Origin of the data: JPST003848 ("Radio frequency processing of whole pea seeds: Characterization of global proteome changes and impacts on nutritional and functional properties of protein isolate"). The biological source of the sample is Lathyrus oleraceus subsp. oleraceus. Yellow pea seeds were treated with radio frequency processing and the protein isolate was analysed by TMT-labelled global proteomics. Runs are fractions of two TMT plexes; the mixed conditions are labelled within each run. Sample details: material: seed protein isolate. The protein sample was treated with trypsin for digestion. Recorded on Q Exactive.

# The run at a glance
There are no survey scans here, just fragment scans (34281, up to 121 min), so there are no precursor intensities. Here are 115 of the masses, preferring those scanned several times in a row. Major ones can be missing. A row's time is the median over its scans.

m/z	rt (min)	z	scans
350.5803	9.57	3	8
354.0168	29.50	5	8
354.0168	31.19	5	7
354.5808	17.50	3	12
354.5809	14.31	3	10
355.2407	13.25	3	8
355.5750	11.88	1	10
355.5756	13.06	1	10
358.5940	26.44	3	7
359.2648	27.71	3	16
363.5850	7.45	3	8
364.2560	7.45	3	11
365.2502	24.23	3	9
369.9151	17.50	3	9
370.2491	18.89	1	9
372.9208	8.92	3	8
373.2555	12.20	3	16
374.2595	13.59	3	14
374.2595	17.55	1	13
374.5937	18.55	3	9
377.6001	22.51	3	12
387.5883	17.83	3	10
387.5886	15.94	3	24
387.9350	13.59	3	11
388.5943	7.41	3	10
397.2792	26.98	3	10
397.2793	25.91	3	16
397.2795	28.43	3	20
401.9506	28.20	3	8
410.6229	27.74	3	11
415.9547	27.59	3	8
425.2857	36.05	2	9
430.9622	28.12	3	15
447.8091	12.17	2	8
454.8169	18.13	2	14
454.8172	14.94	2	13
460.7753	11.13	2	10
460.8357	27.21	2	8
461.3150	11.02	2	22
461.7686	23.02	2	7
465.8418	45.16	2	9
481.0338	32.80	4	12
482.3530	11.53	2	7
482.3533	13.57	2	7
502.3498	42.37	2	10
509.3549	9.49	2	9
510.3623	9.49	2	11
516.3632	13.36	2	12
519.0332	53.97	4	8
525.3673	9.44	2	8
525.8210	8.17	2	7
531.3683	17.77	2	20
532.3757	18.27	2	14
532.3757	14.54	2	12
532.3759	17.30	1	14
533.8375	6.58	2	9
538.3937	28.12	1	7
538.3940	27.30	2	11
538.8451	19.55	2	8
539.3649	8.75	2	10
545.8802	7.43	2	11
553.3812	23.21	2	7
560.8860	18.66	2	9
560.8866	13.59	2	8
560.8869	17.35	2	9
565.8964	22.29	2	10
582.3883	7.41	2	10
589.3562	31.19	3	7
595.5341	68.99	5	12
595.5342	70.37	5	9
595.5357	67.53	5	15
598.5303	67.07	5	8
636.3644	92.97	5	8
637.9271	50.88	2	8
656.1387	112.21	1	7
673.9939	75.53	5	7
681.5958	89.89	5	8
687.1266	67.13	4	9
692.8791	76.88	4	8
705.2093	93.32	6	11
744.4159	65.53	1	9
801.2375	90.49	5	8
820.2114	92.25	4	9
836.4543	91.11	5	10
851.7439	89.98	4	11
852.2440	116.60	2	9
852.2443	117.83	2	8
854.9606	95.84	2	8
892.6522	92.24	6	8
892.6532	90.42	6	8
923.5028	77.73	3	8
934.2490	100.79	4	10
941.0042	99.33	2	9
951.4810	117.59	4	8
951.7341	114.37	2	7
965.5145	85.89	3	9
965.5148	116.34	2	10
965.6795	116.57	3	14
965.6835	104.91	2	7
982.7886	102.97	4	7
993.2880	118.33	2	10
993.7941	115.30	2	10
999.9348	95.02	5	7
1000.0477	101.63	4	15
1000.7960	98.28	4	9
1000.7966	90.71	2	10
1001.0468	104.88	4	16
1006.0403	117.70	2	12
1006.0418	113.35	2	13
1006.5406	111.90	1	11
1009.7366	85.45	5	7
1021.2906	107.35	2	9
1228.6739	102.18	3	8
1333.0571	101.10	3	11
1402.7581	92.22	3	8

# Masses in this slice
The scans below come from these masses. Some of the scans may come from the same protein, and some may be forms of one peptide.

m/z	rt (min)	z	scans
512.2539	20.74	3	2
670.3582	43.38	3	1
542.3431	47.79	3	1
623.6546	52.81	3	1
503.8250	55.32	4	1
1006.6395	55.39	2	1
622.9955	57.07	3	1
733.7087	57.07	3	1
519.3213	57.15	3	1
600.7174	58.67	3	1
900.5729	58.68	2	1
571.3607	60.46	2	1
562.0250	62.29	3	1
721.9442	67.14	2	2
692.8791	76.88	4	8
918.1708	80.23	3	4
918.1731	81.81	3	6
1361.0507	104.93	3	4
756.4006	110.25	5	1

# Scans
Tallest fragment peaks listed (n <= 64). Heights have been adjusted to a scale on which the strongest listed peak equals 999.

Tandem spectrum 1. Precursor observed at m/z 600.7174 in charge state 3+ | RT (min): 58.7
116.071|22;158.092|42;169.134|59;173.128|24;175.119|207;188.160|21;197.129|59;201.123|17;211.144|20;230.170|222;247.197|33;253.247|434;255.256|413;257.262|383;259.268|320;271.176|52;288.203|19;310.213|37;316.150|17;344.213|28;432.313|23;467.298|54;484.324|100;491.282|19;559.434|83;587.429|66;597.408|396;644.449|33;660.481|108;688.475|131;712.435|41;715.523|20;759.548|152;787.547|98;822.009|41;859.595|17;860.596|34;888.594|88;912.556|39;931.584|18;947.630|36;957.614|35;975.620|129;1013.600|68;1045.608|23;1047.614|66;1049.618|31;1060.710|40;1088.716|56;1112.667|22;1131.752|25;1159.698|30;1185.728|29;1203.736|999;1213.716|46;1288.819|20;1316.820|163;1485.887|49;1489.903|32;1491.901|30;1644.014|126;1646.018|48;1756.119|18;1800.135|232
Top candidate: [TMT6plex]-K[TMT6plex]TVTSLDLPVLR
Est. probability: 0.99
Source protein: Legumin A2 (LEGA2, P15838) (or a close relative)
Assignments:
175.119	y1
288.203	y2
484.324	y4
597.408	y5
712.435	y6
912.556	y8
1013.600	y9
1112.667	y10
1213.716	y11
587.429	b1
688.475	b2
787.547	b3
888.594	b4
975.620	b5
1088.716	b6
1203.736	b7
1316.820	b8
158.092	y1-NH3
271.176	y2-NH3
467.298	y4-NH3
957.614	b5-H2O
1185.728	b7-H2O
559.434	a1
660.481	a2
759.548	a3
860.596	a4
947.630	a5
1060.710	a6
1288.819	a8
1800.135	parent
169.134	int PV-CO
173.128	int TV-CO
197.129	int PV
201.123	int TV
211.144	int LP
310.213	int LPV
316.150	int SLD
230.170	whole tag

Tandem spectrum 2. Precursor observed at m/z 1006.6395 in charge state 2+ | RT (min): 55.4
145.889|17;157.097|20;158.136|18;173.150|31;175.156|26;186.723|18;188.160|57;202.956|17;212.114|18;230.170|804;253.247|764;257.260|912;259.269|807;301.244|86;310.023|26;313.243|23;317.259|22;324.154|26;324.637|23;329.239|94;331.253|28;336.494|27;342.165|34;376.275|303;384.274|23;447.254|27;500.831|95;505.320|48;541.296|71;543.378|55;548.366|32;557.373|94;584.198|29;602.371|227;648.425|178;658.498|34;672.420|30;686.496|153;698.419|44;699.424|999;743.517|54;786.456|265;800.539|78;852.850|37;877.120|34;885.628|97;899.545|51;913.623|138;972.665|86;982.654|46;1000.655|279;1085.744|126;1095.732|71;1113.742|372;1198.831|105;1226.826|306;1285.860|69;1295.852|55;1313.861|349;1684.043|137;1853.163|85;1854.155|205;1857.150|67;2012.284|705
Top candidate: [TMT6plex]-VK[TMT6plex]GGLSIISPPEK[TMT6plex]
Est. probability: 0.99
Source protein: Legumin A2 (LEGA2, P15838) (or a close relative)
Assignments:
376.275	y1
505.320	y2
602.371	y3
699.424	y4
786.456	y5
899.545	y6
1684.043	y12
329.239	b1
686.496	b2
743.517	b3
800.539	b4
913.623	b5
1000.655	b6
500.831	b6(2+)
1113.742	b7
557.373	b7(2+)
1226.826	b8
1313.861	b9
982.654	b6-H2O
1095.732	b7-H2O
548.366	b7-H2O(2+)
1295.852	b9-H2O
648.425	b9-H2O(2+)
301.244	a1
658.498	a2
885.628	a5
972.665	a6
1085.744	a7
1198.831	a8
1285.860	a9
2012.284	parent
324.154	int PPE
230.170	whole tag

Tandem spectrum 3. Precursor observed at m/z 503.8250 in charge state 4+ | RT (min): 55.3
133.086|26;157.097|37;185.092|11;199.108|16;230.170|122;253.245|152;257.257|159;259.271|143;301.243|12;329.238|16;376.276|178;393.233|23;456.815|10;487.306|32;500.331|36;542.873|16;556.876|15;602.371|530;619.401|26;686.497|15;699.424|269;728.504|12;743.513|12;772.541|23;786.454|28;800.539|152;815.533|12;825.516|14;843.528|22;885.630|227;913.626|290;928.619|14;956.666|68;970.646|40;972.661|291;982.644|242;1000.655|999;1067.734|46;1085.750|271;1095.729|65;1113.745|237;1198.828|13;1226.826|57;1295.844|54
Same neutral mass as scan 2, in a different charge state and at about the same time. Recurring here: scan 2's b5, b6, b7, b8, y1, y3, y4 and y5.
Top candidate: [TMT6plex]-VK[TMT6plex]GGLSIISPPEK[TMT6plex]
Est. probability: 0.99
Source protein: Legumin A2 (LEGA2, P15838) (or a close relative)
Assignments:
376.276	y1
602.371	y3
699.424	y4
786.454	y5
329.238	b1
686.497	b2
743.513	b3
800.539	b4
913.626	b5
1000.655	b6
1113.745	b7
1226.826	b8
487.306	y2-H2O
982.644	b6-H2O
1095.729	b7-H2O
1295.844	b9-H2O
301.243	a1
772.541	a4
885.630	a5
972.661	a6
1085.750	a7
1198.828	a8
157.097	int SP-CO
185.092	int SP
230.170	whole tag

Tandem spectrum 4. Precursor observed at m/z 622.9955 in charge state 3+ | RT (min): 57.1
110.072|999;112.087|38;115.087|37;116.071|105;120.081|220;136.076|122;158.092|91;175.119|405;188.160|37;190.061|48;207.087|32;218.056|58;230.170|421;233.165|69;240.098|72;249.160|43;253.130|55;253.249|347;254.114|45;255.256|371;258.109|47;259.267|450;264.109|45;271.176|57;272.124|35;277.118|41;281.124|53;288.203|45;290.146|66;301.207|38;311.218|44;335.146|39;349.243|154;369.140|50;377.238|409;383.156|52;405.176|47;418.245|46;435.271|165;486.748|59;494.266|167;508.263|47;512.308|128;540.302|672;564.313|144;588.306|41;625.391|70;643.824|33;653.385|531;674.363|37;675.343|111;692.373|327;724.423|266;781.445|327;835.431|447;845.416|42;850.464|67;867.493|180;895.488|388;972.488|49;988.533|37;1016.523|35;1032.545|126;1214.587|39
Top candidate: [TMT6plex]-FYLAGNHE[Methyl]QEFLR
Est. probability: 0.90
Source protein: Legumin A2 (LEGA2, P15838)
Assignments:
175.119	y1
288.203	y2
435.271	y3
564.313	y4
692.373	y5
835.431	y6
972.488	y7
486.748	y7(2+)
1214.587	y10
377.238	b1
540.302	b2
653.385	b3
724.423	b4
781.445	b5
895.488	b6
1032.545	b7
588.306	b8(2+)
158.092	y1-NH3
271.176	y2-NH3
418.245	y3-NH3
674.363	y5-H2O
675.343	y5-NH3
508.263	b7-NH3(2+)
643.824	b9-NH3(2+)
349.243	a1
512.308	a2
625.391	a3
867.493	a6
240.098	int QE-H2O
253.130	int HE[Methyl]-CO
254.114	int E[Methyl]Q-H2O
258.109	int QE
272.124	int E[Methyl]Q
277.118	int EF
281.124	int HE[Methyl]
405.176	int QEF
110.072	H immonium
112.087	R-NH3 immonium
120.081	F immonium
136.076	Y immonium
230.170	whole tag

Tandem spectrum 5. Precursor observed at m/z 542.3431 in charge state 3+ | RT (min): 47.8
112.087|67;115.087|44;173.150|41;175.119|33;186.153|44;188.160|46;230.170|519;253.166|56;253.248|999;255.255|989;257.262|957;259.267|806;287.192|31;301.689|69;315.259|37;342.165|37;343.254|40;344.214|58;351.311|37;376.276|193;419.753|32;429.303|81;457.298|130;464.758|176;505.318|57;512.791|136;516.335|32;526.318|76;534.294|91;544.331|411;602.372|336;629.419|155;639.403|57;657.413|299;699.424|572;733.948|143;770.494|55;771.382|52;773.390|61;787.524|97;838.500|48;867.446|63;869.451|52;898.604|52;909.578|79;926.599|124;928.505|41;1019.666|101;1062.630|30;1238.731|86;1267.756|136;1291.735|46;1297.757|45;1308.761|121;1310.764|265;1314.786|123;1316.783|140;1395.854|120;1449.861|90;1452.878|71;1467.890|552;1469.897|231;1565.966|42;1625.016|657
Top candidate: [TMT6plex]-GGLRIISPPEK[TMT6plex]
Est. probability: 0.99
Source protein: a variant or close relative of Legumin A2 (LEGA2, P15838)
Assignments:
376.276	y1
505.318	y2
253.166	y2(2+)
602.372	y3
301.689	y3(2+)
699.424	y4
287.192	b1
344.214	b2
457.298	b3
926.599	b7
909.578	b7-NH3
429.303	a3
898.604	a7
1625.016	parent
112.087	R-NH3 immonium
230.170	whole tag

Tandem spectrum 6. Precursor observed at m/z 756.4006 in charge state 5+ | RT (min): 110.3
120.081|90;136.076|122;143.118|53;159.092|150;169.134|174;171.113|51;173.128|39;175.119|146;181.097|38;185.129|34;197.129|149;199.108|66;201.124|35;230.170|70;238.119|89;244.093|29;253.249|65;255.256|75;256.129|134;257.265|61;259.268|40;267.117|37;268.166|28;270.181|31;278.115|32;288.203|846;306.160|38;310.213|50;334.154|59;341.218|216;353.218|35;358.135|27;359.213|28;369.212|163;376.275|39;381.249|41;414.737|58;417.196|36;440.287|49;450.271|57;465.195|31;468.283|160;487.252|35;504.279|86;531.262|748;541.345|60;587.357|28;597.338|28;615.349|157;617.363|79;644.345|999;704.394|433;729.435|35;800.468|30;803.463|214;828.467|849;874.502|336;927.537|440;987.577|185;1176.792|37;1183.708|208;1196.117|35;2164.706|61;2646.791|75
Top candidate: [TMT6plex]-EGDIIAVPTGIVFWMYNDQDTPVIAVSLTDIR
Est. probability: 0.90
Source protein: Legumin A2 (LEGA2, P15838) (or a close relative)
Assignments:
175.119	y1
288.203	y2
504.279	y4
617.363	y5
704.394	y6
803.463	y7
874.502	y8
987.577	y9
1183.708	y11
359.213	b1
531.262	b3
644.345	b4
828.467	b6
927.537	b7
487.252	y4-NH3
800.468	a6
143.118	int AV-CO
169.134	int VP-CO
171.113	int AV
173.128	int SL-CO
181.097	int PT-H2O
185.129	int IA
197.129	int VP
199.108	int PT
201.124	int SL
238.119	int PTG-H2O
244.093	int DQ
256.129	int PTG
268.166	int AVP
270.181	int GIV
278.115	int YN
306.160	int FW-CO
310.213	int PVI
334.154	int FW
358.135	int NDQ
369.212	int AVPT
381.249	int IAVP
417.196	int SLTD
465.195	int FWM
468.283	int PTGIV
615.349	int PTGIVF
120.081	F immonium
136.076	Y immonium
159.092	W immonium
230.170	whole tag

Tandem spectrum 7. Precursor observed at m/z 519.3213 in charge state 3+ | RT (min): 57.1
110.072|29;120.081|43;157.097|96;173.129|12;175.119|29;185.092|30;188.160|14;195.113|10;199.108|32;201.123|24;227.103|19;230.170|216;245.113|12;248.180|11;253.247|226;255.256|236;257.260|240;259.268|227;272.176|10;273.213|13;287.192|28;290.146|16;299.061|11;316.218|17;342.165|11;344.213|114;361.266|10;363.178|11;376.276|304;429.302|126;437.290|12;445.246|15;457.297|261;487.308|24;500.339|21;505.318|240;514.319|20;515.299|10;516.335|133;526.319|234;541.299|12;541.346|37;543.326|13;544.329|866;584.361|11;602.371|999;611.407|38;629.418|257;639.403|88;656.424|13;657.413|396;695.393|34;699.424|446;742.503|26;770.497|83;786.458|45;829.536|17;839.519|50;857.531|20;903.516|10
Relative to scan 2, this peptide measures about 456.32 Da lighter. Recurring here: that scan's y1, y2, y3, y4 and y5. Shifted by that mass: scan 2's b3 to 287.192 (b1 here), b4 to 344.213 (b2 here), b5 to 457.297 (b3 here), b6 to 544.329 (b4 here), b7 to 657.413 (b5 here).
Top candidate: [TMT6plex]-GGLSIISPPEK[TMT6plex]
Est. probability: 0.99
Source protein: Legumin A2 (LEGA2, P15838) (or a close relative)
Assignments:
376.276	y1
505.318	y2
602.371	y3
699.424	y4
786.458	y5
287.192	b1
344.213	b2
457.297	b3
544.329	b4
657.413	b5
770.497	b6
857.531	b7
487.308	y2-H2O
584.361	y3-H2O
526.319	b4-H2O
639.403	b5-H2O
839.519	b7-H2O
316.218	a2
429.302	a3
516.335	a4
629.418	a5
742.503	a6
829.536	a7
157.097	int SP-CO
173.129	int LS-CO
185.092	int SP
195.113	int PP
199.108	int PE-CO
201.123	int LS
227.103	int PE
230.170	whole tag

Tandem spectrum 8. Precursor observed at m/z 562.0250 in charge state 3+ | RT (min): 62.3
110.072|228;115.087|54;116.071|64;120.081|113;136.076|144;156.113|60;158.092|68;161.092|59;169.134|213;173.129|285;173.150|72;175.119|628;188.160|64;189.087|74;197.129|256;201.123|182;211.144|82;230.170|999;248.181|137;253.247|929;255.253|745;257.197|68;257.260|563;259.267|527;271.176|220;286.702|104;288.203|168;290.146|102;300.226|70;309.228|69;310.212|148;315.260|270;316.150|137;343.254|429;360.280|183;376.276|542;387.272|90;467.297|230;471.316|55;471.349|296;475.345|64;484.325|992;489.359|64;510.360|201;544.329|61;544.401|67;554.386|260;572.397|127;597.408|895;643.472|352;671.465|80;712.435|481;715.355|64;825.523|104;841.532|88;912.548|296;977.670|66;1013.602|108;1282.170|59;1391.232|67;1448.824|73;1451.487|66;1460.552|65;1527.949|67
Against scan 1, this peptide measures about 116.08 Da lighter. Shared peaks include scan 1's y1, y2, y4, y5, y6, y8 and y9. Shifted by that mass: that scan's b1 to 471.349 (b2 here), b2 to 572.397 (b3 here), b3 to 671.465 (b4 here).
Top candidate: IK[TMT6plex]TVTSLDLPVLR
Est. probability: 0.99
Source protein: Legumin A2 (LEGA2, P15838) (or a close relative)
Assignments:
175.119	y1
288.203	y2
387.272	y3
484.325	y4
597.408	y5
712.435	y6
825.523	y7
912.548	y8
1013.602	y9
471.349	b2
572.397	b3
286.702	b3(2+)
671.465	b4
544.329	b8(2+)
158.092	y1-NH3
271.176	y2-NH3
467.297	y4-NH3
554.386	b3-H2O
841.532	b6-H2O
544.401	a3
643.472	a4
310.212	int LPV
316.150	int SLD
230.170	whole tag

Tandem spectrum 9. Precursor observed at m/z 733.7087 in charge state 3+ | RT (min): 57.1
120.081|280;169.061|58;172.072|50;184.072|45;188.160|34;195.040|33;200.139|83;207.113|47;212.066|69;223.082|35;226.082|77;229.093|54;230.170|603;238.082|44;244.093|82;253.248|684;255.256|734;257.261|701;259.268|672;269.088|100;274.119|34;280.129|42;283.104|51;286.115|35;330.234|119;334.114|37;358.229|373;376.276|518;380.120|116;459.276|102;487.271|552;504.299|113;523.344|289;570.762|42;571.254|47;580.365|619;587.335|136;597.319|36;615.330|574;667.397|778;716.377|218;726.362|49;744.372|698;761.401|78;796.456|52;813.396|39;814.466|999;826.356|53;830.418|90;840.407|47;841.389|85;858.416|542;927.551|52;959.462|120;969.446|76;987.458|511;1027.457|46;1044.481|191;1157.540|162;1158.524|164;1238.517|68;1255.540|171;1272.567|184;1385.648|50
Top candidate: [TMT6plex]-QEQENEGNNIFSGFK[TMT6plex]
Est. probability: 0.99
Source protein: Legumin A2 (LEGA2, P15838) (or a close relative)
Assignments:
376.276	y1
523.344	y2
580.365	y3
667.397	y4
814.466	y5
927.551	y6
358.229	b1
487.271	b2
615.330	b3
744.372	b4
858.416	b5
987.458	b6
1044.481	b7
1158.524	b8
1272.567	b9
1385.648	b10
796.456	y5-H2O
597.319	b3-H2O
726.362	b4-H2O
840.407	b5-H2O
841.389	b5-NH3
969.446	b6-H2O
1027.457	b7-NH3
1255.540	b9-NH3
330.234	a1
459.276	a2
587.335	a3
716.377	a4
830.418	a5
959.462	a6
172.072	int GN
226.082	int EN-H2O
229.093	int NN
244.093	int EN
286.115	int GNN
120.081	F immonium
230.170	whole tag

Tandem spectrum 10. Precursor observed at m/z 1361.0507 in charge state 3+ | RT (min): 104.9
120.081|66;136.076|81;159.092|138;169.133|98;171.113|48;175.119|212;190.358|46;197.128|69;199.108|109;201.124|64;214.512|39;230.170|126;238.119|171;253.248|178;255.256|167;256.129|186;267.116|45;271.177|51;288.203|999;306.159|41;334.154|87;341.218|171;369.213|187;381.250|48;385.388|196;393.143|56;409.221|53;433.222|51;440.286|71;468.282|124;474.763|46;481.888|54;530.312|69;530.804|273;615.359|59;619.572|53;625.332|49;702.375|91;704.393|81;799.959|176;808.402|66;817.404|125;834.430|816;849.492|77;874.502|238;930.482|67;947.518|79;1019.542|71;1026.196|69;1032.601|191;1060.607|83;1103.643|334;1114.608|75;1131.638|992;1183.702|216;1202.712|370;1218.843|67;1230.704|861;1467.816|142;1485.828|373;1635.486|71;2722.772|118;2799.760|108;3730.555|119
Against scan 6, the neutral mass is about 303.16 Da heavier. The peaks in common include that scan's y1, y2, y6, y8 and y11. Shifted by that mass: that scan's b3 to 834.430 (b5 here), b4 to 947.518 (b6 here), b6 to 1131.638 (b8 here), b7 to 1230.704 (b9 here).
Top candidate: [TMT6plex]-FREGDIIAVPTGIVFWMYNDQDTPVIAVSLTDIR
Est. probability: 0.90
Source protein: Legumin A2 (LEGA2, P15838) (or a close relative)
Assignments:
175.119	y1
288.203	y2
704.393	y6
874.502	y8
1183.702	y11
834.430	b5
947.518	b6
1060.607	b7
530.804	b7(2+)
1131.638	b8
1230.704	b9
1485.828	b12
799.959	b13(2+)
849.492	b14(2+)
271.177	y2-NH3
702.375	b4-NH3
817.404	b5-NH3
930.482	b6-NH3
1114.608	b8-NH3
1467.816	b12-H2O
1032.601	a7
1103.643	a8
1202.712	a9
169.133	int VP-CO
171.113	int AV
197.128	int VP
199.108	int PT
201.124	int SL
238.119	int PTG-H2O
256.129	int PTG
306.159	int FW-CO
334.154	int FW
369.213	int AVPT
381.250	int IAVP
393.143	int YND
433.222	int VFW
468.282	int PTGIV
120.081	F immonium
136.076	Y immonium
159.092	W immonium
230.170	whole tag

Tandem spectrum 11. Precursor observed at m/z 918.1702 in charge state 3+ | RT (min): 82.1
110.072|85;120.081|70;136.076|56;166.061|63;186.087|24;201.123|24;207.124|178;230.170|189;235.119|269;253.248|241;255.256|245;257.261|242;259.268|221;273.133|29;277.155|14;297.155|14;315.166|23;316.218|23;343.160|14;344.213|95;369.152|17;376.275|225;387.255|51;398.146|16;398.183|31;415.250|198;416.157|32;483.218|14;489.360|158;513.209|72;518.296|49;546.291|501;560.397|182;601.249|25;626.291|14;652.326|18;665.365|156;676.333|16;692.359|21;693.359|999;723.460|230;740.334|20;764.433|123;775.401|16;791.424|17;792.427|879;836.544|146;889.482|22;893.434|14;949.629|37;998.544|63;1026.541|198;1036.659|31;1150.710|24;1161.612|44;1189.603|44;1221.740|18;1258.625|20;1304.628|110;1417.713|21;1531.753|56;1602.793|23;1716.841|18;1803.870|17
Top candidate: [TMT6plex]-NAMFVPHYN[Deamidated]LNANSIIYALK[TMT6plex]
Est. probability: 0.90
Close rivals: [TMT6plex]-NAMFVPHYNLN[Deamidated]ANSIIYALK[TMT6plex] (0.05)
Too few site-determining ions to place the modification firmly.
Source protein: Legumin A2 (LEGA2, P15838) (or a close relative)
Assignments under the best match:
376.275	y1
489.360	y2
560.397	y3
723.460	y4
836.544	y5
949.629	y6
1036.659	y7
1150.710	y8
1221.740	y9
344.213	b1
415.250	b2
546.291	b3
693.359	b4
792.427	b5
889.482	b6
1026.541	b7
1189.603	b8
1304.628	b9
1417.713	b10
1531.753	b11
1602.793	b12
1716.841	b13
1803.870	b14
676.333	b4-NH3
775.401	b5-NH3
893.434	b14-H2O(2+)
316.218	a1
387.255	a2
518.296	a3
665.365	a4
764.433	a5
998.544	a7
1161.612	a8
186.087	int NA
201.123	int SI
207.124	int PH-CO
235.119	int PH
277.155	int IY
297.155	int NSI-H2O
315.166	int NSI
343.160	int N[Deamidated]LN
398.183	int PHY
416.157	int HYN[Deamidated]
513.209	int PHYN[Deamidated]
626.291	int PHYN[Deamidated]L
740.334	int PHYN[Deamidated]LN
110.072	H immonium
120.081	F immonium
136.076	Y immonium
230.170	whole tag

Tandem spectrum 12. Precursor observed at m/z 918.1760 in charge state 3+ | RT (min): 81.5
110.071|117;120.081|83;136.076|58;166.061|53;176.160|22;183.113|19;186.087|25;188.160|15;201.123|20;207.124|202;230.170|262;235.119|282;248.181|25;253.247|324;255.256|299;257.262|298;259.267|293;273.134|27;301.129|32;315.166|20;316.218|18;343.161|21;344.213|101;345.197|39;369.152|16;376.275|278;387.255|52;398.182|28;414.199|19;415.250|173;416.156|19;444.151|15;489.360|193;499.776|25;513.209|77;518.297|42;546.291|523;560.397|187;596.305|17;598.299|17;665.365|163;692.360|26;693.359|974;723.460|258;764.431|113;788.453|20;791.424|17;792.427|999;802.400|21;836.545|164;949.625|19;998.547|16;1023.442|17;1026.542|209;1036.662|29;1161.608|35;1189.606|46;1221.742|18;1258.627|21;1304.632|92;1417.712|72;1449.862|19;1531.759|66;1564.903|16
The same precursor as scan 11. The peaks in common include that scan's y1, y2, y3, y4, y5, y6, y7 and y9.
Top candidate: [TMT6plex]-NAMFVPHYN[Deamidated]LNANSIIYALK[TMT6plex]
Est. probability: 0.98
Source protein: Legumin A2 (LEGA2, P15838) (or a close relative)
Assignments:
376.275	y1
489.360	y2
560.397	y3
723.460	y4
836.545	y5
949.625	y6
1036.662	y7
1221.742	y9
344.213	b1
415.250	b2
546.291	b3
693.359	b4
792.427	b5
1026.542	b7
1189.606	b8
1304.632	b9
1417.712	b10
1531.759	b11
316.218	a1
387.255	a2
518.297	a3
665.365	a4
764.431	a5
998.547	a7
1161.608	a8
183.113	int SI-H2O
186.087	int NA
201.123	int SI
207.124	int PH-CO
235.119	int PH
273.134	int HY-CO
301.129	int HY
315.166	int NSI
343.161	int N[Deamidated]LN
398.182	int PHY
414.199	int N[Deamidated]LNA
416.156	int HYN[Deamidated]
513.209	int PHYN[Deamidated]
110.071	H immonium
120.081	F immonium
136.076	Y immonium
230.170	whole tag

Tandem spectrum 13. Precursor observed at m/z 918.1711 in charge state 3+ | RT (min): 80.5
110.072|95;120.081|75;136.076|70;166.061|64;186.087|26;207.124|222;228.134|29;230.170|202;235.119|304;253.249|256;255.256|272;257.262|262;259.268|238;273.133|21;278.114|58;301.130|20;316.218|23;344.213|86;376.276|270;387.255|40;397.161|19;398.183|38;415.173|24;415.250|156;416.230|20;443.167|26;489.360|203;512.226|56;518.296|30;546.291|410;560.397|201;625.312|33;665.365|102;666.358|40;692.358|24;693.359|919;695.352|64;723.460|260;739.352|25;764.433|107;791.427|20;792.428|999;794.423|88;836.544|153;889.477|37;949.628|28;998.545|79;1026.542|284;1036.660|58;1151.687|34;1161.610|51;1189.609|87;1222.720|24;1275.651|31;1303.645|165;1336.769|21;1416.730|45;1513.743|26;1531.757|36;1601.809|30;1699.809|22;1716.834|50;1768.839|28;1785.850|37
The same precursor as scan 11, but 2 min earlier. A modification may sit on another residue here, which would move the fragments between the two sites. The peaks in common include scan 11's b13, y1, y2, y3, y4, y5, y6 and y7.
Top candidate: [TMT6plex]-NAMFVPHYNLNAN[Deamidated]SIIYALK[TMT6plex]
Est. probability: 0.99
Source protein: Legumin A2 (LEGA2, P15838) (or a close relative)
Assignments:
376.276	y1
489.360	y2
560.397	y3
723.460	y4
836.544	y5
949.628	y6
1036.660	y7
1151.687	y8
1222.720	y9
1336.769	y10
344.213	b1
415.250	b2
546.291	b3
693.359	b4
792.428	b5
889.477	b6
1026.542	b7
1189.609	b8
1303.645	b9
1416.730	b10
1601.809	b12
1716.834	b13
1513.743	b11-NH3
1699.809	b13-NH3
1785.850	b14-H2O
316.218	a1
387.255	a2
518.296	a3
665.365	a4
764.433	a5
998.545	a7
1161.610	a8
1275.651	a9
186.087	int NA
207.124	int PH-CO
228.134	int NL
235.119	int PH
273.133	int HY-CO
278.114	int YN
301.130	int HY
398.183	int PHY
415.173	int HYN
512.226	int PHYN
625.312	int PHYNL
739.352	int PHYNLN
110.072	H immonium
120.081	F immonium
136.076	Y immonium
230.170	whole tag

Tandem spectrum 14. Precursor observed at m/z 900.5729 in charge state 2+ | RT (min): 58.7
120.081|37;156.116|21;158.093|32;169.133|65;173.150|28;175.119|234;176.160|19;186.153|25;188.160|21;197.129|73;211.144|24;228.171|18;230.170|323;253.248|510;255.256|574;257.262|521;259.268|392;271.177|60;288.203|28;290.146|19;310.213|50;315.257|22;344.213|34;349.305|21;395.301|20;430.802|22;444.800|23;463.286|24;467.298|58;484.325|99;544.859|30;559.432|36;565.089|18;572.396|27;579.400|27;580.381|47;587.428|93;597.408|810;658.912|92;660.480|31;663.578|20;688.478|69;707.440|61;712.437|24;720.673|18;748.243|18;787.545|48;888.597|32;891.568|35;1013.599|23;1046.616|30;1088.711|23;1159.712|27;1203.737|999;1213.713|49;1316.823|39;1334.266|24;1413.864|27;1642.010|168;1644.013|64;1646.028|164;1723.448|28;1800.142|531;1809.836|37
Same neutral mass as scan 1, in a different charge state and at about the same time. Recurring here: that scan's b8, y1, y2, y4, y5, y6, y9 and y11.
Top candidate: [TMT6plex]-K[TMT6plex]TVTSLDLPVLR
Est. probability: 0.99
Source protein: Legumin A2 (LEGA2, P15838) (or a close relative)
Assignments:
175.119	y1
288.203	y2
484.325	y4
597.408	y5
712.437	y6
1013.599	y9
1213.713	y11
587.428	b1
688.478	b2
787.545	b3
888.597	b4
1088.711	b6
544.859	b6(2+)
1203.737	b7
1316.823	b8
658.912	b8(2+)
1413.864	b9
707.440	b9(2+)
158.093	y1-NH3
271.177	y2-NH3
467.298	y4-NH3
580.381	y5-NH3
559.432	a1
660.480	a2
891.568	parent-H2O(2+)
1800.142	parent
169.133	int PV-CO
197.129	int PV
211.144	int LP
310.213	int LPV
230.170	whole tag

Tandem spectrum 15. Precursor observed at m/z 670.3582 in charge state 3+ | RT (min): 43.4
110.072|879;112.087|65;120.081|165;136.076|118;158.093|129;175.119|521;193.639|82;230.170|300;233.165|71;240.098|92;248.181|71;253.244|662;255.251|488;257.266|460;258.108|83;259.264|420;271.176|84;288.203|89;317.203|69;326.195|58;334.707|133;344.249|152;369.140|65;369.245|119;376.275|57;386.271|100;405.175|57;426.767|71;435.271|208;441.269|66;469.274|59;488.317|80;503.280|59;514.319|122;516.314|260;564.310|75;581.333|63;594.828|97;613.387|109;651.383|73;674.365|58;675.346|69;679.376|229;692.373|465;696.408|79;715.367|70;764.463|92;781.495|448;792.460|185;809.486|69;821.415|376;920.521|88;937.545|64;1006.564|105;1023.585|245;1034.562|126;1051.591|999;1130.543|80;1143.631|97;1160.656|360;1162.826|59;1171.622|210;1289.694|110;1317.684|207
Compared with scan 4, this peptide measures about 142.09 Da heavier. The peaks in common include that scan's y1, y2, y3, y4 and y5.
Top candidate: [TMT6plex]-RFYLAGNHEQEFLR
Est. probability: 0.99
Source protein: Legumin A2 (LEGA2, P15838)
Assignments:
175.119	y1
288.203	y2
435.271	y3
564.310	y4
692.373	y5
821.415	y6
386.271	b1
193.639	b1(2+)
696.408	b3
809.486	b4
937.545	b6
469.274	b6(2+)
1051.591	b7
594.828	b8(2+)
1317.684	b9
158.093	y1-NH3
271.176	y2-NH3
674.365	y5-H2O
675.346	y5-NH3
516.314	b2-NH3
679.376	b3-NH3
792.460	b4-NH3
920.521	b6-NH3
1034.562	b7-NH3
1171.622	b8-NH3
781.495	a4
1289.694	a9
240.098	int EQ-H2O
258.108	int EQ
405.175	int QEF
110.072	H immonium
112.087	R-NH3 immonium
120.081	F immonium
136.076	Y immonium
230.170	whole tag

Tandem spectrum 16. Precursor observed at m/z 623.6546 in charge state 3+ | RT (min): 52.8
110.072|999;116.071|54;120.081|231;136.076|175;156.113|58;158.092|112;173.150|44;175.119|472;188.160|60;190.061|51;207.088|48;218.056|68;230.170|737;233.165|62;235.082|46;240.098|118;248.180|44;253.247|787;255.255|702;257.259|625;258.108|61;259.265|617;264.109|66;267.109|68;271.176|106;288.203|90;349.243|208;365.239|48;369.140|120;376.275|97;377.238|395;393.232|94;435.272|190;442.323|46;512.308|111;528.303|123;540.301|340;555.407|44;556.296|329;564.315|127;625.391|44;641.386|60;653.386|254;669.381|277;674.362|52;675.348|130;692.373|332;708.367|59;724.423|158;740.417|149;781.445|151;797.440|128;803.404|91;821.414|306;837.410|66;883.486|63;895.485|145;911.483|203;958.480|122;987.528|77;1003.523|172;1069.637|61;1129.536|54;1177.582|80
Top candidate: none found

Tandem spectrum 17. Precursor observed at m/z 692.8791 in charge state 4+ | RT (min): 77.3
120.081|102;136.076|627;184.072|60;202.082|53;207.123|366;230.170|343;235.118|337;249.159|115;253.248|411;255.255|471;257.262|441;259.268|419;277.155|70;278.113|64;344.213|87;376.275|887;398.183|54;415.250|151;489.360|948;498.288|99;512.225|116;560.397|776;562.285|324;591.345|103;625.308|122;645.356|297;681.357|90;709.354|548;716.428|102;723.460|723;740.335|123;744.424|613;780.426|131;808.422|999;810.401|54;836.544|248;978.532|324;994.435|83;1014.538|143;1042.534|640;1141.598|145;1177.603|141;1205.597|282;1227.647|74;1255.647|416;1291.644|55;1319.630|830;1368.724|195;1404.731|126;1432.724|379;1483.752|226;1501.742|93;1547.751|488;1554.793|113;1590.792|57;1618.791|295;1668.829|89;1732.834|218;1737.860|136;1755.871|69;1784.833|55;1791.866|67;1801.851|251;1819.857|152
Relative to scan 12, the neutral mass is about 15.98 Da heavier. The peaks in common include that scan's b1, b2, y1, y2, y3, y4 and y5. Shifted by that mass: scan 12's b3 to 562.285, b4 to 709.354, b5 to 808.422, b7 to 1042.534, b8 to 1205.597.
Top candidate: [TMT6plex]-NAM[Oxidation]FVPHYNLN[Deamidated]ANSIIYALK[TMT6plex]
Est. probability: 0.70
Close rivals: [TMT6plex]-NAM[Oxidation]FVPHYNLNAN[Deamidated]SIIYALK[TMT6plex] (0.20)
Too few site-determining ions to place the modification firmly.
Source protein: Legumin A2 (LEGA2, P15838) (or a close relative)
Assignments under the best match:
376.275	y1
489.360	y2
560.397	y3
723.460	y4
836.544	y5
344.213	b1
415.250	b2
562.285	b3
709.354	b4
808.422	b5
1042.534	b7
1205.597	b8
1319.630	b9
1432.724	b10
1547.751	b11
1618.791	b12
1732.834	b13
1819.857	b14
716.428	y11-H2O(2+)
498.288	b3-CH4SO
645.356	b4-CH4SO
744.424	b5-CH4SO
978.532	b7-CH4SO
1141.598	b8-CH4SO
1255.647	b9-CH4SO
1368.724	b10-CH4SO
1483.752	b11-CH4SO
1554.793	b12-CH4SO
1668.829	b13-CH4SO
1755.871	b14-CH4SO
1801.851	b14-H2O
681.357	a4
780.426	a5
1014.538	a7
1177.603	a8
1291.644	a9
1404.731	a10
1590.792	a12
1791.866	a14
184.072	int NS-H2O
202.082	int NS
207.123	int PH-CO
235.118	int PH
249.159	int IY-CO
277.155	int IY
278.113	int YN
398.183	int PHY
512.225	int PHYN
625.308	int PHYNL
740.335	int PHYNLN[Deamidated]
120.081	F immonium
136.076	Y immonium
230.170	whole tag

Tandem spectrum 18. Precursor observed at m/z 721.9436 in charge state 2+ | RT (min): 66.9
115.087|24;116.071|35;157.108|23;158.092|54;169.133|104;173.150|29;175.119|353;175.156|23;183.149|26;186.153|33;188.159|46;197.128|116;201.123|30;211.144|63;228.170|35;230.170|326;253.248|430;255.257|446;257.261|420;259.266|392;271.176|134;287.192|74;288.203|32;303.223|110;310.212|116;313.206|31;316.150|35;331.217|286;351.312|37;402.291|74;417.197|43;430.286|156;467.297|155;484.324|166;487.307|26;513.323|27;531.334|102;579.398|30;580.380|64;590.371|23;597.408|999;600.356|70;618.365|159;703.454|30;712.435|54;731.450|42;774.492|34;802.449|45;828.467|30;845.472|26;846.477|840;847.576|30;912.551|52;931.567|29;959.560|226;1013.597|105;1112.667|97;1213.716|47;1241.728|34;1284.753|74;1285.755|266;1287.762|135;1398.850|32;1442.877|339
Against scan 8, this peptide measures about 241.18 Da lighter. The peaks in common include that scan's y1, y2, y4, y5, y6, y8 and y9. Shifted by that mass: that scan's b3 to 331.217 (b1 here), b4 to 430.286 (b2 here).
Top candidate: [TMT6plex]-TVTSLDLPVLR
Est. probability: 0.99
Source protein: Legumin A2 (LEGA2, P15838) (or a close relative)
Assignments:
175.119	y1
288.203	y2
484.324	y4
597.408	y5
712.435	y6
912.551	y8
1013.597	y9
1112.667	y10
331.217	b1
430.286	b2
531.334	b3
618.365	b4
731.450	b5
846.477	b6
959.560	b7
157.108	y1-H2O
158.092	y1-NH3
271.176	y2-NH3
467.297	y4-NH3
580.380	y5-NH3
513.323	b3-H2O
600.356	b4-H2O
828.467	b6-H2O
303.223	a1
402.291	a2
590.371	a4
703.454	a5
931.567	a7
1442.877	parent
169.133	int PV-CO
183.149	int LP-CO
197.128	int PV
201.123	int VT
211.144	int LP
310.212	int LPV
316.150	int SLD
417.197	int TSLD
230.170	whole tag

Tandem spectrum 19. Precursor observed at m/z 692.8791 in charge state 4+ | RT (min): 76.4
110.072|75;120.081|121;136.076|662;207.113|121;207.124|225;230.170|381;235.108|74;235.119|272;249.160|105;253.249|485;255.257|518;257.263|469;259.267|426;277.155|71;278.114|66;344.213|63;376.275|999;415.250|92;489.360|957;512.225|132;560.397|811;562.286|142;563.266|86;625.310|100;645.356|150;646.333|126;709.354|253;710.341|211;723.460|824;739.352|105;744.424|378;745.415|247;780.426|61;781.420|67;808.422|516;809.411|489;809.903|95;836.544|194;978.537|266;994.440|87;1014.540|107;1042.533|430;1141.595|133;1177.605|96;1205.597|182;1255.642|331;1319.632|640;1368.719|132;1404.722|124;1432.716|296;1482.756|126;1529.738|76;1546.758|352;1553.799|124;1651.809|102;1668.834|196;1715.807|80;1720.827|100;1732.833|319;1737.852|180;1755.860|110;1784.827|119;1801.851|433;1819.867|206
Relative to scan 12, the neutral mass is about 15.98 Da heavier. Recurring here: scan 12's b1, b2, y1, y2, y3, y4 and y5. Shifted by that mass: that scan's b3 to 562.286, b4 to 709.354, b5 to 808.422, b7 to 1042.533, b8 to 1205.597.
Top candidate: [TMT6plex]-NAM[Oxidation]FVPHYNLNAN[Deamidated]SIIYALK[TMT6plex]
Est. probability: 0.70
Close rivals: [TMT6plex]-NAM[Oxidation]FVPHYNLNANSIIYALK[TMT6plex] as its M+1 isotope (0.15); [TMT6plex]-NAM[Oxidation]FVPHYNLN[Deamidated]ANSIIYALK[TMT6plex] (0.10)
Source protein: Legumin A2 (LEGA2, P15838) (or a close relative)
Assignments under the best match:
376.275	y1
489.360	y2
560.397	y3
723.460	y4
836.544	y5
344.213	b1
415.250	b2
562.286	b3
709.354	b4
808.422	b5
1042.533	b7
1205.597	b8
1319.632	b9
1432.716	b10
1546.758	b11
809.411	b12(2+)
1732.833	b13
1819.867	b14
645.356	b4-CH4SO
744.424	b5-CH4SO
978.537	b7-CH4SO
1141.595	b8-CH4SO
1255.642	b9-CH4SO
1368.719	b10-CH4SO
1529.738	b11-NH3
1553.799	b12-CH4SO
1668.834	b13-CH4SO
1715.807	b13-NH3
1755.860	b14-CH4SO
1801.851	b14-H2O
780.426	a5
1014.540	a7
1177.605	a8
1404.722	a10
207.113	int YA-CO
207.124	int PH-CO
235.108	int YA
235.119	int PH
249.160	int IY-CO
277.155	int IY
278.114	int YN
512.225	int PHYN
625.310	int PHYNL
739.352	int PHYNLN
110.072	H immonium
120.081	F immonium
136.076	Y immonium
230.170	whole tag

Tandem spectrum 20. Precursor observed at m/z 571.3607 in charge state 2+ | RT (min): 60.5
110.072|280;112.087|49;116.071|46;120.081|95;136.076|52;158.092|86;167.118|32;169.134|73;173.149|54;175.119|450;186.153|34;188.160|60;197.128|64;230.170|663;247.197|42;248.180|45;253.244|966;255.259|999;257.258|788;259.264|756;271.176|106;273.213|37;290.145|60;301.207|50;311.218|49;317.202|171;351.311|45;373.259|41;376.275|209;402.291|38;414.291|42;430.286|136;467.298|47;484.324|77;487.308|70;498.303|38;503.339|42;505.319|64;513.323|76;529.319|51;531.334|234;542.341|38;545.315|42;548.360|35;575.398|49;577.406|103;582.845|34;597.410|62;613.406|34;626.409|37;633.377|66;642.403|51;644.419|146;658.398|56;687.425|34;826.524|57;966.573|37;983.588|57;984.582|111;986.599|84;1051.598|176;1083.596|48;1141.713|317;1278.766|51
Relative to scan 18, the neutral mass is about 301.17 Da lighter. The peaks in common include that scan's y1, y4 and y5. Moved by the same mass: scan 18's b4 to 317.202 (b1 here), b5 to 430.286 (b2 here), b6 to 545.315 (b3 here), b7 to 658.398 (b4 here).
Top candidate: [TMT6plex]-SLDLPVLR
Est. probability: 0.70
Source protein: Legumin A2 (LEGA2, P15838) (or a close relative), if the peptide is right
Assignments:
175.119	y1
484.324	y4
597.410	y5
317.202	b1
430.286	b2
545.315	b3
658.398	b4
158.092	y1-NH3
271.176	y2-NH3
467.298	y4-NH3
402.291	a2
1141.713	parent
112.087	R-NH3 immonium
230.170	whole tag

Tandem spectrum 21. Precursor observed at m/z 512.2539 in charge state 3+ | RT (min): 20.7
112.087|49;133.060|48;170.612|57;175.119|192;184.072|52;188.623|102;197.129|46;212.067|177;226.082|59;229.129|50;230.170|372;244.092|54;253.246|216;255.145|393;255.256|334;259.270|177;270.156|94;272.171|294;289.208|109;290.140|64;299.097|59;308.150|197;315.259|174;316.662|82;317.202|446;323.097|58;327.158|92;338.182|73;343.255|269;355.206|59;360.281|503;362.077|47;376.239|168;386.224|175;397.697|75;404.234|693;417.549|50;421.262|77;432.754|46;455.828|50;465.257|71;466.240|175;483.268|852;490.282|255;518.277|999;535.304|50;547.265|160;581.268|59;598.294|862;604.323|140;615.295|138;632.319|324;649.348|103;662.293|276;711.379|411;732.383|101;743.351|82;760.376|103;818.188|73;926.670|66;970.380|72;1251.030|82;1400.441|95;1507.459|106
Top candidate: [TMT6plex]-SSNNQLDQM[Oxidation]PR
Est. probability: 0.99
Source protein: Legumin A2 (LEGA2, P15838) (or a close relative)
Assignments:
175.119	y1
272.171	y2
547.265	y4
662.293	y5
317.202	b1
404.234	b2
518.277	b3
632.319	b4
760.376	b5
255.145	y2-NH3
355.206	y3-CH4SO
483.268	y4-CH4SO
598.294	y5-CH4SO
711.379	y6-CH4SO
386.224	b2-H2O
615.295	b4-NH3
743.351	b5-NH3
289.208	a1
376.239	a2
490.282	a3
604.323	a4
732.383	a5
244.092	int DQ
112.087	R-NH3 immonium
230.170	whole tag

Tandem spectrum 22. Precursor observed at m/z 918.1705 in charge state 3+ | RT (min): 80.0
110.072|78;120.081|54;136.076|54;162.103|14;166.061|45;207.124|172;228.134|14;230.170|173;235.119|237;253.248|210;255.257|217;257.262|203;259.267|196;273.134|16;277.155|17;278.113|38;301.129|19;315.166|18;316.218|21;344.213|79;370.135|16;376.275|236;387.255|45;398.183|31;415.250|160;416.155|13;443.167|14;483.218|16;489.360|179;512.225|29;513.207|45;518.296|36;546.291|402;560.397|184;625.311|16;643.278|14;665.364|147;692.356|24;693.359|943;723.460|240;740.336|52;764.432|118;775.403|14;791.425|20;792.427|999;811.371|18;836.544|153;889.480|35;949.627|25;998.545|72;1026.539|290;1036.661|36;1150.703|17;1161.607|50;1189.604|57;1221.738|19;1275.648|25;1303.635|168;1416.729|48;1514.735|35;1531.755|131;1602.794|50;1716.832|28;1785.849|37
The same precursor as scan 11, but 2 min earlier. A modification may sit on another residue here, which would move the fragments between the two sites. Recurring here: that scan's y2, y3, y4, y5, y6, y7, y8 and y9.
Top candidate: [TMT6plex]-NAMFVPHYNLN[Deamidated]ANSIIYALK[TMT6plex]
Est. probability: 0.99
Source protein: Legumin A2 (LEGA2, P15838) (or a close relative)
Assignments:
376.275	y1
489.360	y2
560.397	y3
723.460	y4
836.544	y5
949.627	y6
1036.661	y7
1150.703	y8
1221.738	y9
344.213	b1
415.250	b2
546.291	b3
693.359	b4
792.427	b5
889.480	b6
1026.539	b7
1189.604	b8
1303.635	b9
1416.729	b10
1531.755	b11
1602.794	b12
1716.832	b13
775.403	b5-NH3
1514.735	b11-NH3
1785.849	b14-H2O
316.218	a1
387.255	a2
518.296	a3
665.364	a4
764.432	a5
998.545	a7
1161.607	a8
1275.648	a9
207.124	int PH-CO
228.134	int NL
235.119	int PH
273.134	int HY-CO
277.155	int IY
278.113	int YN
301.129	int HY
315.166	int NSI
398.183	int PHY
512.225	int PHYN
625.311	int PHYNL
740.336	int PHYNLN[Deamidated]
110.072	H immonium
120.081	F immonium
136.076	Y immonium
230.170	whole tag

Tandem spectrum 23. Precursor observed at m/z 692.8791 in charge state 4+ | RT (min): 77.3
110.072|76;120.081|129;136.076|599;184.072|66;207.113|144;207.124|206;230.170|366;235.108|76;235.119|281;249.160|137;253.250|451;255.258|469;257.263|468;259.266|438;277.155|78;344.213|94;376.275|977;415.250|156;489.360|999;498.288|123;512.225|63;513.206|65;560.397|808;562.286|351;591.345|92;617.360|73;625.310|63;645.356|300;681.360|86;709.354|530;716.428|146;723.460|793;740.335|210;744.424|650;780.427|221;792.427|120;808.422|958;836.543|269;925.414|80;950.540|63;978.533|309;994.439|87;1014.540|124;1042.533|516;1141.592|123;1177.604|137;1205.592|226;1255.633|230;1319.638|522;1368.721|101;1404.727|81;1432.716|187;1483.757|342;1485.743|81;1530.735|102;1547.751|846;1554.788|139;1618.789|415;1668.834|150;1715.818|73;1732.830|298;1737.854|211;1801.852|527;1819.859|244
Against scan 12, this peptide measures about 15.98 Da heavier. The peaks in common include that scan's b1, b2, y1, y2, y3, y4 and y5. Moved by the same mass: that scan's b3 to 562.286, b4 to 709.354, b5 to 808.422, b7 to 1042.533, b8 to 1205.592.
Top candidate: [TMT6plex]-NAM[Oxidation]FVPHYNLN[Deamidated]ANSIIYALK[TMT6plex]
Est. probability: 0.70
Close rivals: [TMT6plex]-NAM[Oxidation]FVPHYNLNAN[Deamidated]SIIYALK[TMT6plex] (0.20)
Too few site-determining ions to place the modification firmly.
Source protein: Legumin A2 (LEGA2, P15838) (or a close relative)
Assignments under the best match:
376.275	y1
489.360	y2
560.397	y3
723.460	y4
836.543	y5
344.213	b1
415.250	b2
562.286	b3
709.354	b4
808.422	b5
1042.533	b7
1205.592	b8
1319.638	b9
1432.716	b10
1547.751	b11
1618.789	b12
1732.830	b13
1819.859	b14
716.428	y11-H2O(2+)
498.288	b3-CH4SO
645.356	b4-CH4SO
744.424	b5-CH4SO
978.533	b7-CH4SO
1141.592	b8-CH4SO
1255.633	b9-CH4SO
1368.721	b10-CH4SO
1483.757	b11-CH4SO
1530.735	b11-NH3
1554.788	b12-CH4SO
1668.834	b13-CH4SO
1715.818	b13-NH3
1801.852	b14-H2O
681.360	a4
780.427	a5
1014.540	a7
1177.604	a8
1404.727	a10
207.113	int YA-CO
207.124	int PH-CO
235.108	int YA
235.119	int PH
249.160	int IY-CO
277.155	int IY
512.225	int PHYN
625.310	int PHYNL
740.335	int PHYNLN[Deamidated]
110.072	H immonium
120.081	F immonium
136.076	Y immonium
230.170	whole tag

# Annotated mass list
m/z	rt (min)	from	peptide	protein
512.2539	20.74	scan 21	[TMT6plex]-SSNNQLDQM[Oxidation]PR	LEGA2 (or a close relative)
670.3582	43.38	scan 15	[TMT6plex]-RFYLAGNHEQEFLR	LEGA2
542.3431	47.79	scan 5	[TMT6plex]-GGLRIISPPEK[TMT6plex]	a variant or close relative of LEGA2
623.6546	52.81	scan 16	unassigned	-
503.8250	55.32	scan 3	[TMT6plex]-VK[TMT6plex]GGLSIISPPEK[TMT6plex]	LEGA2 (or a close relative)
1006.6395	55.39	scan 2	[TMT6plex]-VK[TMT6plex]GGLSIISPPEK[TMT6plex]	LEGA2 (or a close relative)
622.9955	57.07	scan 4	[TMT6plex]-FYLAGNHE[Methyl]QEFLR	LEGA2
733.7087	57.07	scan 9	[TMT6plex]-QEQENEGNNIFSGFK[TMT6plex]	LEGA2 (or a close relative)
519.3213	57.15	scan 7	[TMT6plex]-GGLSIISPPEK[TMT6plex]	LEGA2 (or a close relative)
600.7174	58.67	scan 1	[TMT6plex]-K[TMT6plex]TVTSLDLPVLR	LEGA2 (or a close relative)
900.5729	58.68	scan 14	[TMT6plex]-K[TMT6plex]TVTSLDLPVLR	LEGA2 (or a close relative)
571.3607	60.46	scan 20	[TMT6plex]-SLDLPVLR (uncertain)	LEGA2 (or a close relative), if the peptide is right
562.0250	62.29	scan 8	IK[TMT6plex]TVTSLDLPVLR	LEGA2 (or a close relative)
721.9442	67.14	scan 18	[TMT6plex]-TVTSLDLPVLR	LEGA2 (or a close relative)
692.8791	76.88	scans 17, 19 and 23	[TMT6plex]-NAM[Oxidation]FVPHYNLNAN[Deamidated]SIIYALK[TMT6plex] (modification uncertain)	LEGA2 (or a close relative)
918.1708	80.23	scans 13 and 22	[TMT6plex]-NAMFVPHYNLN[Deamidated]ANSIIYALK[TMT6plex]	LEGA2 (or a close relative)
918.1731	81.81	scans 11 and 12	[TMT6plex]-NAMFVPHYN[Deamidated]LNANSIIYALK[TMT6plex]	LEGA2 (or a close relative)
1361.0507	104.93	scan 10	[TMT6plex]-FREGDIIAVPTGIVFWMYNDQDTPVIAVSLTDIR	LEGA2 (or a close relative)
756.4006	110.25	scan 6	[TMT6plex]-EGDIIAVPTGIVFWMYNDQDTPVIAVSLTDIR	LEGA2 (or a close relative)

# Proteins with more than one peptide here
- Scans 1, 2, 3, 4, 5, 6, 7, 8, 9, 10, 11, 12, 13, 14, 15, 17, 18, 19, 21, 22 and 23: 13 peptides of Legumin A2 (LEGA2, P15838) or of its close relatives. Scan 20 may belong here too.